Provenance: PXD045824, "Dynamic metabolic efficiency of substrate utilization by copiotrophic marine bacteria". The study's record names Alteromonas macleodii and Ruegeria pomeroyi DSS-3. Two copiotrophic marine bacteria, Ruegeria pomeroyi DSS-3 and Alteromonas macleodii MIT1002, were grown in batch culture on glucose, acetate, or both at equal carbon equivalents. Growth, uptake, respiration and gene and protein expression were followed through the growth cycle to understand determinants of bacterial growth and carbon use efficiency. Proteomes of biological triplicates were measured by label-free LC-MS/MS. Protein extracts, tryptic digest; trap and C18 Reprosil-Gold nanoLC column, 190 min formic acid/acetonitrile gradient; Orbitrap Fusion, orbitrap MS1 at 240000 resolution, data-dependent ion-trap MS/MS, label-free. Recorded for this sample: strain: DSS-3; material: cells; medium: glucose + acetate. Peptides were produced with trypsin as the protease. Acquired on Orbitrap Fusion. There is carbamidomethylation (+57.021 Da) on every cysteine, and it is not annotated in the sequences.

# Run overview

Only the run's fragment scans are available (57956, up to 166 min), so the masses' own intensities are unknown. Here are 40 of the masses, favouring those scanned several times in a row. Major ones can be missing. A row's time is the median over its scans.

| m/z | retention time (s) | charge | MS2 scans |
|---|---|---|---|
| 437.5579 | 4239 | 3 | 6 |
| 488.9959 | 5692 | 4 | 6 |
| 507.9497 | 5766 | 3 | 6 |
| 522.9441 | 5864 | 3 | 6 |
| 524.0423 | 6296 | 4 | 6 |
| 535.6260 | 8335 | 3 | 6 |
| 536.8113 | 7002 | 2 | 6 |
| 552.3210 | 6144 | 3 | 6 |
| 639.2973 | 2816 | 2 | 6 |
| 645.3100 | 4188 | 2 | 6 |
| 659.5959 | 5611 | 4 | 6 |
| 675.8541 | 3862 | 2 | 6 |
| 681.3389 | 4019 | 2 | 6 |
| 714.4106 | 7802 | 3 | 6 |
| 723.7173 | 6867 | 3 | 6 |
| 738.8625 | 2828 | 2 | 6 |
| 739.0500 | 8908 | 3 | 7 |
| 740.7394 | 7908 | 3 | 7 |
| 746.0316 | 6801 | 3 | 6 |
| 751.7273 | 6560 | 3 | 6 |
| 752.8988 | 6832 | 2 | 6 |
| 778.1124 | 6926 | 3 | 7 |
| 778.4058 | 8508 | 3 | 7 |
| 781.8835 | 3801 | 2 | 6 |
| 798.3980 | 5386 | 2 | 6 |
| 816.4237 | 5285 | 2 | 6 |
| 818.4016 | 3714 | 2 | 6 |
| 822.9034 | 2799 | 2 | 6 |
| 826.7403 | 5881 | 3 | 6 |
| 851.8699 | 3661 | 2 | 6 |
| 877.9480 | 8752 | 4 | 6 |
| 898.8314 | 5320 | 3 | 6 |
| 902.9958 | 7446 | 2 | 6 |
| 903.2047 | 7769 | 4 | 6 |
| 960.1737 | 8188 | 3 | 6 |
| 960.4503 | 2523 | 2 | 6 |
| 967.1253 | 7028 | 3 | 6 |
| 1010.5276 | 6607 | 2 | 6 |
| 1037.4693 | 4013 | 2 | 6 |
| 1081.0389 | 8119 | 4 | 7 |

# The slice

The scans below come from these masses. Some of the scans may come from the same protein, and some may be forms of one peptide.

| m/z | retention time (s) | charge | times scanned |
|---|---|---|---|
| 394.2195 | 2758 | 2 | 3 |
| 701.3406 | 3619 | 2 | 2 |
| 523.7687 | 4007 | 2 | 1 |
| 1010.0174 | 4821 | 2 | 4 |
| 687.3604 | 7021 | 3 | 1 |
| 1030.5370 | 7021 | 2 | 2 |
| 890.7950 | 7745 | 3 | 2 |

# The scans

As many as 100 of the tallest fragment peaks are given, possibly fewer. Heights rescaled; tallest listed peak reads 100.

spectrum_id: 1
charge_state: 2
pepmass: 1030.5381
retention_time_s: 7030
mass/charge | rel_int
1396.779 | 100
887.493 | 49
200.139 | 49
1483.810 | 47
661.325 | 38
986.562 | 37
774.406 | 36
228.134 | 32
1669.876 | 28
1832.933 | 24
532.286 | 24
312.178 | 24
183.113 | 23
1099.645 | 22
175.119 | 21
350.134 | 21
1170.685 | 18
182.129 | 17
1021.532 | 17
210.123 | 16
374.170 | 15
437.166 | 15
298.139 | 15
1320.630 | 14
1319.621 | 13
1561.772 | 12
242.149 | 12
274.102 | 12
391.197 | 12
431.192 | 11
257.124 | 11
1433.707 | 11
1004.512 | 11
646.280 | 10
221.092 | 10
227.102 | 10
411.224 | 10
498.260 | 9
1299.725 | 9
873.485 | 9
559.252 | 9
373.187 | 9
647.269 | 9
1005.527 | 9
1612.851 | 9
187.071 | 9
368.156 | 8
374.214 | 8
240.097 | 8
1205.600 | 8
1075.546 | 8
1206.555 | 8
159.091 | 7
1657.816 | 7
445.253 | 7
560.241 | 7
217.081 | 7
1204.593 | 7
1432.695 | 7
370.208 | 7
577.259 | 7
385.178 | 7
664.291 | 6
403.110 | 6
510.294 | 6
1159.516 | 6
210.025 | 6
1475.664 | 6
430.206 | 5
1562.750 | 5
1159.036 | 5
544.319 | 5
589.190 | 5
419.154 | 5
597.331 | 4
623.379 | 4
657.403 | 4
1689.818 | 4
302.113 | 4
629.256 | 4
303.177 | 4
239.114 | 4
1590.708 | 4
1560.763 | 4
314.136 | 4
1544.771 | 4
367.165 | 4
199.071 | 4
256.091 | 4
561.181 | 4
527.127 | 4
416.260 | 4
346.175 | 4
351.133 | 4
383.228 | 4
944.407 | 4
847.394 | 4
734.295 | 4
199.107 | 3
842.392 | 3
Peptide candidates:
#1 QVYGESPEALVLIESAAQR [99%]
Protein: Cytochrome c-type biogenesis protein CycH (cycH, Q5LQY3)
Annotated peaks: y1 = 175.119, y2 = 303.177, y3 = 374.214, y4 = 445.253, y5 = 532.286, y6 = 661.325, y7 = 774.406, y8 = 887.493, y9 = 986.562, y10 = 1099.645, y11 = 1170.685, y12 = 1299.725, y13 = 1396.779, y14 = 1483.810, y15 = 1612.851, y16 = 1669.876, y17 = 1832.933, b2 = 228.134, b3 = 391.197, b5 = 577.259, b6 = 664.291, b2-H2O = 210.123, b3-H2O = 373.187, b3-NH3 = 374.170, b4-H2O = 430.206, b4-NH3 = 431.192, b5-H2O = 559.252, b6-H2O = 646.280, b6-NH3 = 647.269, b9-NH3 = 944.407, a2 = 200.139, parent-H2O++ = 1021.532, GE internal = 187.071, ES-H2O internal = 199.071, PE-CO internal = 199.107, ES internal = 217.081, YG internal = 221.092, PE internal = 227.102, GES-H2O internal = 256.091, GES internal = 274.102, PEA internal = 298.139, ESP internal = 314.136, YGE internal = 350.134, PEAL internal = 411.224, YGES internal = 437.166, PEALV internal = 510.294, PEALVL internal = 623.379
Apparently also in the isolation window: LQQQQLDEAMSELQQLR, charge 2, m/z 1029.52; its peaks: b2 = 242.149, b3 = 370.208, y3 = 416.260, y4 = 544.319, y5 = 657.403, y8 = 1004.512, y10 = 1204.593, y11 = 1319.621, y13 = 1560.763

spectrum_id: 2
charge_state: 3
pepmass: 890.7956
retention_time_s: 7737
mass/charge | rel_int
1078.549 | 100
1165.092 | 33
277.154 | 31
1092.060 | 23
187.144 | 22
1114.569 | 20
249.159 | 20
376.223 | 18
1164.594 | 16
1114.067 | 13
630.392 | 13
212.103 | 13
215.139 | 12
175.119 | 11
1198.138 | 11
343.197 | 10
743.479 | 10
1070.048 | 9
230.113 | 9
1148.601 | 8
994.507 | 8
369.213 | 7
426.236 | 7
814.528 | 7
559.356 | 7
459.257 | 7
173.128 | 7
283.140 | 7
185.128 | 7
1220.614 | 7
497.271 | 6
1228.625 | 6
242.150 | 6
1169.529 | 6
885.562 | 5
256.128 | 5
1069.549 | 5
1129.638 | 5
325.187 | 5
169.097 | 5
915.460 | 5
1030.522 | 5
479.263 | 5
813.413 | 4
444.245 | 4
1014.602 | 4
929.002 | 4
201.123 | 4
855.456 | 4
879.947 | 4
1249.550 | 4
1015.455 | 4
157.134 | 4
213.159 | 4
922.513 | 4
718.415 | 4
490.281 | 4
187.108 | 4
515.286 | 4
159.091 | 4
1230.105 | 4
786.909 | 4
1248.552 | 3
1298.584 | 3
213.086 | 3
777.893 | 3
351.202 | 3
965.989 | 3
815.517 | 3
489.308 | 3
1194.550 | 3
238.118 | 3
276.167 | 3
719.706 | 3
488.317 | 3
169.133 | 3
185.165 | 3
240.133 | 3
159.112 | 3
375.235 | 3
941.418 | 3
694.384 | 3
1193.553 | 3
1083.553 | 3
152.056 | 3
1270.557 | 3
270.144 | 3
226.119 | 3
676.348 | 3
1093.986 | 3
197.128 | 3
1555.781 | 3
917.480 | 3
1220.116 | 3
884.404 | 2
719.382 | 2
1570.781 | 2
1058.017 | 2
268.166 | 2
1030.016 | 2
Peptide candidates:
#1 TLQTAPAGTAWGEAIREQIGELAMR [99%]
Protein: Cytochrome c-type biogenesis protein CycH (cycH, Q5LQY3)
Annotated peaks: y1 = 175.119, y4 = 490.281, y6 = 676.348, y8 = 917.480, y14++ = 786.909, y15++ = 879.947, y16++ = 915.460, y17++ = 965.989, y18++ = 994.507, y19++ = 1030.016, y20++ = 1078.549, y21++ = 1114.067, y22++ = 1164.594, y23++ = 1228.625, b2 = 215.139, b3 = 343.197, b4 = 444.245, b5 = 515.286, y14-NH3 = 1555.781, y14-H2O++ = 777.893, y20-H2O++ = 1069.549, y20-NH3++ = 1070.048, y23-NH3++ = 1220.116, b2-H2O = 197.128, b3-H2O = 325.187, b4-H2O = 426.236, b5-H2O = 497.271, a2 = 187.144, AGT-H2O internal = 212.103, PAG internal = 226.119, AGT internal = 230.113, APA internal = 240.133, TAP internal = 270.144, W immonium = 159.091, y19++ M+1 = 1030.522, y21++ M+1 = 1114.569, y22++ M+1 = 1165.092, y23-NH3++ M+1 = 1220.614
Apparently also in the isolation window: YLVLPMRPEGSEGLDEAALAALVTR, charge 3, m/z 891.14; its peaks: y2 = 276.167, b2 = 277.154, y3 = 375.235, b3 = 376.223, y4 = 488.317, b4 = 489.308, y5 = 559.356, y6 = 630.392, y7 = 743.479

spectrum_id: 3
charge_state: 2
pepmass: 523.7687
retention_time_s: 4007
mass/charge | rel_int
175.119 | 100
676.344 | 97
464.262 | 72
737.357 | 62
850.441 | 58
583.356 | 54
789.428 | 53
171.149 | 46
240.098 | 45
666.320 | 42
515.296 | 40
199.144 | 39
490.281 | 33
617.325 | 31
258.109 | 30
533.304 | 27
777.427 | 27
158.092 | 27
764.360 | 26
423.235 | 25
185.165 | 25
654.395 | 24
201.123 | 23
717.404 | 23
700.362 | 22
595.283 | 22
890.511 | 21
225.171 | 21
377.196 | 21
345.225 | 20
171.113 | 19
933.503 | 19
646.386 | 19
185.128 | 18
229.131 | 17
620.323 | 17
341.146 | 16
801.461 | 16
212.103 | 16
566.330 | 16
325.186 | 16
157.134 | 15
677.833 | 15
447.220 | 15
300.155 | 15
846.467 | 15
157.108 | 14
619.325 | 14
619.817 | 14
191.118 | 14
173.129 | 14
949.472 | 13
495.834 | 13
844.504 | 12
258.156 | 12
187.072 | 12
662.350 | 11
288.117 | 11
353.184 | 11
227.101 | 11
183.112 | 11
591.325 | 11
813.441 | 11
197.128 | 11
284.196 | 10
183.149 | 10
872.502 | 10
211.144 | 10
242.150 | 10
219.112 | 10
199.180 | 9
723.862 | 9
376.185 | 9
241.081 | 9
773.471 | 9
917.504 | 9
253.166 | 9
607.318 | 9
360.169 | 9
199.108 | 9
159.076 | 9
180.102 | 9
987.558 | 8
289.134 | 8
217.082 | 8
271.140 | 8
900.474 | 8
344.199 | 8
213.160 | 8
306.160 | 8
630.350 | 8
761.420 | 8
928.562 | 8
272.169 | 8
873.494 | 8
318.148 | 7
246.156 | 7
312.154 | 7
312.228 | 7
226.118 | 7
Against scan 2, this peptide measures about 1623.84 Da lighter. The peaks in common include that scan's y1, y4 and y6.
Peptide candidates:
#1 EQIGELAMR [99%]
Protein: Cytochrome c-type biogenesis protein CycH (cycH, Q5LQY3)
Annotated peaks: y1 = 175.119, y2 = 306.160, y3 = 377.196, y4 = 490.281, y5 = 619.325, y6 = 676.344, y7 = 789.428, b2 = 258.109, y1-H2O = 157.108, y1-NH3 = 158.092, y2-NH3 = 289.134, y3-NH3 = 360.169, b2-H2O = 240.098, b2-NH3 = 241.081, b3-H2O = 353.184, IGE internal = 300.155

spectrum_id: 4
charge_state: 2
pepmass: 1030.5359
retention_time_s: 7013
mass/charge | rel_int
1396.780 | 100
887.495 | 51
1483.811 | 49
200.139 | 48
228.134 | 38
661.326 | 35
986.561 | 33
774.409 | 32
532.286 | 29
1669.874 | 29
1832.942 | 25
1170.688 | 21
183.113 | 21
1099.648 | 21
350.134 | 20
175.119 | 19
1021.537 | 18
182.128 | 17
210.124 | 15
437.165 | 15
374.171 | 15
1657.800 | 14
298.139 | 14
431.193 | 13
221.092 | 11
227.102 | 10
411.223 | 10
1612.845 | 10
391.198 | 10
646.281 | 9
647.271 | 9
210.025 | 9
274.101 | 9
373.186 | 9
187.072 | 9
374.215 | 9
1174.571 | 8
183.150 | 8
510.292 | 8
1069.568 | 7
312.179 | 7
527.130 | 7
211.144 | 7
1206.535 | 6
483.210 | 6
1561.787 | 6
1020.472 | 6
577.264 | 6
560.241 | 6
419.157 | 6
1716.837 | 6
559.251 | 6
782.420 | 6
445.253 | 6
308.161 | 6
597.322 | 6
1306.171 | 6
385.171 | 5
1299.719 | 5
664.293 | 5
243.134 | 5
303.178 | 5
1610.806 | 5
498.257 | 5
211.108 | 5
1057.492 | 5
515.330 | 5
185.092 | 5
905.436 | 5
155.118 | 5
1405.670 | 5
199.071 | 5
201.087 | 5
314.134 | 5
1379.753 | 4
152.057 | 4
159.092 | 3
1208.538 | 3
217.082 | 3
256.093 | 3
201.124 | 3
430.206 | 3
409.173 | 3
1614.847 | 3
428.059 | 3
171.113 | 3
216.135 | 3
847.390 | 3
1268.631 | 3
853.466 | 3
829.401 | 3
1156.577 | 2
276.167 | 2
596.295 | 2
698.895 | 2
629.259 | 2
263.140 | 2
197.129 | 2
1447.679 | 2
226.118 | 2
Same precursor as scan 1 and at about the same time. Shared peaks include that scan's y10, y11, y12, y13, y14, y15, y16 and y17.
Peptide candidates:
#1 QVYGESPEALVLIESAAQR [99%]
Protein: Cytochrome c-type biogenesis protein CycH (cycH, Q5LQY3)
Annotated peaks: y1 = 175.119, y2 = 303.178, y3 = 374.215, y4 = 445.253, y5 = 532.286, y6 = 661.326, y7 = 774.409, y8 = 887.495, y9 = 986.561, y10 = 1099.648, y11 = 1170.688, y12 = 1299.719, y13 = 1396.780, y13++ = 698.895, y14 = 1483.811, y15 = 1612.845, y16 = 1669.874, y17 = 1832.942, b2 = 228.134, b3 = 391.198, b5 = 577.264, b6 = 664.293, y13-NH3 = 1379.753, b2-H2O = 210.124, b2-NH3 = 211.108, b3-H2O = 373.186, b3-NH3 = 374.171, b4-H2O = 430.206, b4-NH3 = 431.193, b5-H2O = 559.251, b5-NH3 = 560.241, b6-H2O = 646.281, b6-NH3 = 647.271, b10-NH3 = 1057.492, a2 = 200.139, parent-H2O++ = 1021.537, SP internal = 185.092, GE internal = 187.072, ES-H2O internal = 199.071, EA internal = 201.087, ES internal = 217.082, YG internal = 221.092, PE internal = 227.102, IE internal = 243.134, GES-H2O internal = 256.093, VY internal = 263.140, GES internal = 274.101, PEA internal = 298.139, ESP internal = 314.134, YGE internal = 350.134, SPEA internal = 385.171, PEAL internal = 411.223, YGES internal = 437.165, PEALV internal = 510.292

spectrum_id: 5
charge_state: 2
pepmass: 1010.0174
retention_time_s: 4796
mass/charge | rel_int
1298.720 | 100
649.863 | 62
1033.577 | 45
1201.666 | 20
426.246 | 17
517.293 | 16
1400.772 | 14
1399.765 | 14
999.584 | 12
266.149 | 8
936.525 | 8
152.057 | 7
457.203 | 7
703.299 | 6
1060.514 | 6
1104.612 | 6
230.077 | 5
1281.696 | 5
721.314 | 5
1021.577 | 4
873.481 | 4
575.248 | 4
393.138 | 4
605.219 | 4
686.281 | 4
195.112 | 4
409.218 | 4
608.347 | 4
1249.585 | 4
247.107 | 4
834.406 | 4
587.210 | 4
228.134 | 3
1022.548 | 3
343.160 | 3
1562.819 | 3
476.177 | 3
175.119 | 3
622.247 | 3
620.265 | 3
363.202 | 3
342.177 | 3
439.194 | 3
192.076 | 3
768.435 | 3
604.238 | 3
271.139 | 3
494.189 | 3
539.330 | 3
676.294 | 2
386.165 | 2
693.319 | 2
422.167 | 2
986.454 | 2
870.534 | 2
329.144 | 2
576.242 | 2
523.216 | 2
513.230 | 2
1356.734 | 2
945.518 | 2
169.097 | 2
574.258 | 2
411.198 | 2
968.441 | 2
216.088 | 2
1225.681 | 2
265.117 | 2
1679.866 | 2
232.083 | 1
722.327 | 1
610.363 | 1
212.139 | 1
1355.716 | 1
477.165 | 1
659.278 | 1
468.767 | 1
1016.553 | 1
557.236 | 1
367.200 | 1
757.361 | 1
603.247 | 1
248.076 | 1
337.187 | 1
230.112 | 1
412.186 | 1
Peptide candidates:
#1 AGVNDYTPPAPPAGTALPGPR [99%]
Protein: Cytochrome c-type biogenesis protein CycH (cycH, Q5LQY3)
Annotated peaks: y1 = 175.119, y4 = 426.246, y5 = 539.330, y6 = 610.363, y8 = 768.435, y10 = 936.525, y10++ = 468.767, y11 = 1033.577, y11++ = 517.293, y12 = 1104.612, y13 = 1201.666, y14 = 1298.720, y14++ = 649.863, y15 = 1399.765, y16 = 1562.819, b3 = 228.134, b4 = 342.177, b5 = 457.203, b6 = 620.265, b7 = 721.314, b10 = 986.454, y4-NH3 = 409.218, y11-NH3 = 1016.553, y14-NH3 = 1281.696, b5-H2O = 439.194, b7-H2O = 703.299, b10-H2O = 968.441, a7 = 693.319, PA internal = 169.097, PP internal = 195.112, ND internal = 230.077, AGT internal = 230.112, YT-H2O internal = 247.107, YT internal = 265.117, PPA internal = 266.149, GVN internal = 271.139, VND internal = 329.144, APPA internal = 337.187, PPAP internal = 363.202, TPPA internal = 367.200, GVND internal = 386.165, NDY internal = 393.138, NDYT internal = 494.189, y15 M+1 = 1400.772

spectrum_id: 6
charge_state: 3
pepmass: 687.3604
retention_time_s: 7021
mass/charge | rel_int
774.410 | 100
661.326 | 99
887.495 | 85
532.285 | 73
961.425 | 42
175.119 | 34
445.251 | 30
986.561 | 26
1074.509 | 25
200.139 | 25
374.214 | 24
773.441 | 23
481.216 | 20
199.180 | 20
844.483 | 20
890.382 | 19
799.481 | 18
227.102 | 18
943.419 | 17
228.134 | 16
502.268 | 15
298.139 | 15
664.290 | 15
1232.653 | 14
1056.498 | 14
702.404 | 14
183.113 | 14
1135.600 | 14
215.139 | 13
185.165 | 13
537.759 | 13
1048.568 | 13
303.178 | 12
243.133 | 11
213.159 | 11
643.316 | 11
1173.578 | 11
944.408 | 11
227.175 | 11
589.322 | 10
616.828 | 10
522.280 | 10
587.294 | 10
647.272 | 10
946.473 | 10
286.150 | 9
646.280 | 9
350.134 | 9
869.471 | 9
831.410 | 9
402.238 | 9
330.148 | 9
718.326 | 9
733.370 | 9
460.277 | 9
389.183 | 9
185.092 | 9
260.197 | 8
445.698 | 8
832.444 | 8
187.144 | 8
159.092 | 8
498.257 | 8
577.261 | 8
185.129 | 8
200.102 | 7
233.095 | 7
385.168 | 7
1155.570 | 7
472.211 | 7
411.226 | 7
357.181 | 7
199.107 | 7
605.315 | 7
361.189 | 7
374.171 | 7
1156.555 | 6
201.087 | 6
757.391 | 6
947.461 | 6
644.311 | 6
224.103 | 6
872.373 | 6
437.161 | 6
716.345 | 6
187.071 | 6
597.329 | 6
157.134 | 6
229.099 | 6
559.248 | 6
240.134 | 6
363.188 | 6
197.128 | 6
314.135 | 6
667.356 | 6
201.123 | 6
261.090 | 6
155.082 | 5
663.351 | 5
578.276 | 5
The same neutral mass as scan 4, at another charge and at about the same time. Shared peaks include scan 4's y2, y3, y4, y5, y6, y7, y8 and y9.
Peptide candidates:
#1 QVYGESPEALVLIESAAQR [99%]
Protein: Cytochrome c-type biogenesis protein CycH (cycH, Q5LQY3)
Annotated peaks: y1 = 175.119, y2 = 303.178, y3 = 374.214, y4 = 445.251, y5 = 532.285, y6 = 661.326, y7 = 774.410, y8 = 887.495, y9 = 986.561, b2 = 228.134, b5 = 577.261, b6 = 664.290, b8 = 890.382, b9 = 961.425, b10 = 1074.509, b11 = 1173.578, y2-NH3 = 286.150, y6-H2O = 643.316, b3-NH3 = 374.171, b5-H2O = 559.248, b6-H2O = 646.280, b6-NH3 = 647.272, b8-H2O = 872.373, b9-H2O = 943.419, b10-H2O = 1056.498, b11-H2O = 1155.570, b11-NH3 = 1156.555, a2 = 200.139, AL-CO internal = 157.134, SP internal = 185.092, AL internal = 185.129, LV-CO internal = 185.165, GE internal = 187.071, PE-CO internal = 199.107, LI-CO internal = 199.180, AQ internal = 200.102, EA internal = 201.087, LV internal = 213.159, IE-CO internal = 215.139, PE internal = 227.102, LI internal = 227.175, IE internal = 243.133, PEA internal = 298.139, ESP internal = 314.135, YGE internal = 350.134, PEAL internal = 411.226
Apparently also in the isolation window: MEKIPMTPSGFAALEAELK, charge 3, m/z 688.36; its peaks: y2 = 260.197, b2 = 261.090, b3 = 389.183, y4 = 460.277, b4 = 502.268, y5 = 589.322, y6 = 702.404, y7 = 773.441, b7 = 831.410, y8 = 844.483, y10 = 1048.568, y11 = 1135.600, y12 = 1232.653

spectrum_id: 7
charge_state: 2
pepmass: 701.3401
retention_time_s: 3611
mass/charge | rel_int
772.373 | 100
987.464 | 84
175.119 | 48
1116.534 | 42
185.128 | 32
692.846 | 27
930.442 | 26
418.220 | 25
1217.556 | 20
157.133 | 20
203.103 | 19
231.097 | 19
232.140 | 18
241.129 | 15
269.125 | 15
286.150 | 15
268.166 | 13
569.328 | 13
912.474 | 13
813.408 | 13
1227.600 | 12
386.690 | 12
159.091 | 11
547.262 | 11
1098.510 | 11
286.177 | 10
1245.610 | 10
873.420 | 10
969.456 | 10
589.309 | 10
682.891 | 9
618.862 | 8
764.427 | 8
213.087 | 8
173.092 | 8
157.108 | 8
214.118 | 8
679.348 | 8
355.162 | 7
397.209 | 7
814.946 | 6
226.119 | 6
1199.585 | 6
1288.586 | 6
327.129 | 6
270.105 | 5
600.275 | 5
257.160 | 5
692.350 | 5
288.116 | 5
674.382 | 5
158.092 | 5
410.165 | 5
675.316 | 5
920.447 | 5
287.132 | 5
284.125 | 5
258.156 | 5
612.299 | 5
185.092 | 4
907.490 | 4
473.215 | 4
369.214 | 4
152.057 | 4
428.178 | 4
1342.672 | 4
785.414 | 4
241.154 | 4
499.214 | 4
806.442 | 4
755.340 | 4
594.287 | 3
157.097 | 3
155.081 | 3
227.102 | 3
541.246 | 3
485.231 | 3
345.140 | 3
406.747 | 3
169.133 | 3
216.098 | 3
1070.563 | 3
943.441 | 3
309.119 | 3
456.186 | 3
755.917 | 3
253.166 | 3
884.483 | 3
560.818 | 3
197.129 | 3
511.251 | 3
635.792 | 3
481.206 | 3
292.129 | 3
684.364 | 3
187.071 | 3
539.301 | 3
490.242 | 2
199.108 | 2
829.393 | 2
Peptide candidates:
#1 LATEGGTPQEWGR [99%]
Protein: Cytochrome c-type biogenesis protein CycH (cycH, Q5LQY3)
Annotated peaks: y1 = 175.119, y2 = 232.140, y3 = 418.220, y4 = 547.262, y5 = 675.316, y6 = 772.373, y6++ = 386.690, y7 = 873.420, y8 = 930.442, y9 = 987.464, y11 = 1217.556, y12 = 1288.586, b2 = 185.128, b3 = 286.177, y1-H2O = 157.108, y1-NH3 = 158.092, y6-NH3 = 755.340, y9-H2O = 969.456, y9-H2O++ = 485.231, y11-H2O++ = 600.275, y12-H2O++ = 635.792, b3-H2O = 268.166, b4-H2O = 397.209, b6-H2O = 511.251, b7-H2O = 612.299, a2 = 157.133, AT-H2O internal = 155.081, AT internal = 173.092, EG internal = 187.071, TP internal = 199.108, TE-CO internal = 203.103, TE-H2O internal = 213.087, GGT internal = 216.098, PQ internal = 226.119, TE internal = 231.097, TEGG internal = 345.140, PQE internal = 355.162, W immonium = 159.091
Apparently also in the isolation window: REPVTTEVWER, charge 2, m/z 701.36; its peaks: b2 = 286.150, y3 = 490.242, y4 = 589.309, b6 = 684.364, b7 = 813.408, b8 = 912.474, y7 = 920.447, b10 = 1227.600, y10 = 1245.610

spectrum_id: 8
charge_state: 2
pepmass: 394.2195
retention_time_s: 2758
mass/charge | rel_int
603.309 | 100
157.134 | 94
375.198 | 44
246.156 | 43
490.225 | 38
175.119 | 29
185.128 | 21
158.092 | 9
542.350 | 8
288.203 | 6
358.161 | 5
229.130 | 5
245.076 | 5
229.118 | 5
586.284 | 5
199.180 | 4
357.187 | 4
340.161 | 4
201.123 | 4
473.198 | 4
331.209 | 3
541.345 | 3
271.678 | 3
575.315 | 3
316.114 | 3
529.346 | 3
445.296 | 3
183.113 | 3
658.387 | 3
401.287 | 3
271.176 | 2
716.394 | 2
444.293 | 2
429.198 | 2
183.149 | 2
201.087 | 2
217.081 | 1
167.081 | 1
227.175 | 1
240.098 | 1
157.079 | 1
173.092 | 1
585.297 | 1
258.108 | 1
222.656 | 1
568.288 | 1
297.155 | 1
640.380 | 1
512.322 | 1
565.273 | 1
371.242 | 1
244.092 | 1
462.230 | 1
Peptide candidates:
#1 AILDEAR [65%]
#2 ALIDEAR [35%]
Protein: Cytochrome c-type biogenesis protein CycH (cycH, Q5LQY3)
Annotated peaks for the first candidate: y1 = 175.119, y2 = 246.156, y3 = 375.198, y4 = 490.225, y5 = 603.309, y6 = 716.394, b2 = 185.128, y1-NH3 = 158.092, y2-NH3 = 229.130, y3-H2O = 357.187, y4-NH3 = 473.198, y5-H2O = 585.297, y5-NH3 = 586.284, a2 = 157.134, EA-CO internal = 173.092, IL-CO internal = 199.180, EA internal = 201.087, LD-CO internal = 201.123, DE-CO internal = 217.081, IL internal = 227.175, LD internal = 229.118, DE internal = 245.076, DEA internal = 316.114, LDE internal = 358.161, LDEA internal = 429.198

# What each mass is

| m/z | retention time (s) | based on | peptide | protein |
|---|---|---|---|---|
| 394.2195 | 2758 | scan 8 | AILDEAR (I or L uncertain) | cycH |
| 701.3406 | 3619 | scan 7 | LATEGGTPQEWGR | cycH |
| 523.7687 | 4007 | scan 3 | EQIGELAMR | cycH |
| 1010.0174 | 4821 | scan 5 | AGVNDYTPPAPPAGTALPGPR | cycH |
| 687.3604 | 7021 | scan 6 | QVYGESPEALVLIESAAQR | cycH |
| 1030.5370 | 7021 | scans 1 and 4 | QVYGESPEALVLIESAAQR | cycH |
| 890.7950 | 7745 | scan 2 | TLQTAPAGTAWGEAIREQIGELAMR | cycH |

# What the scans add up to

- Scans 1, 2, 3, 4, 5, 6, 7 and 8: 6 peptides of Cytochrome c-type biogenesis protein CycH (cycH, Q5LQY3). These scans cover residues 278-323, 353-365 and 381-406 of its 411 residues.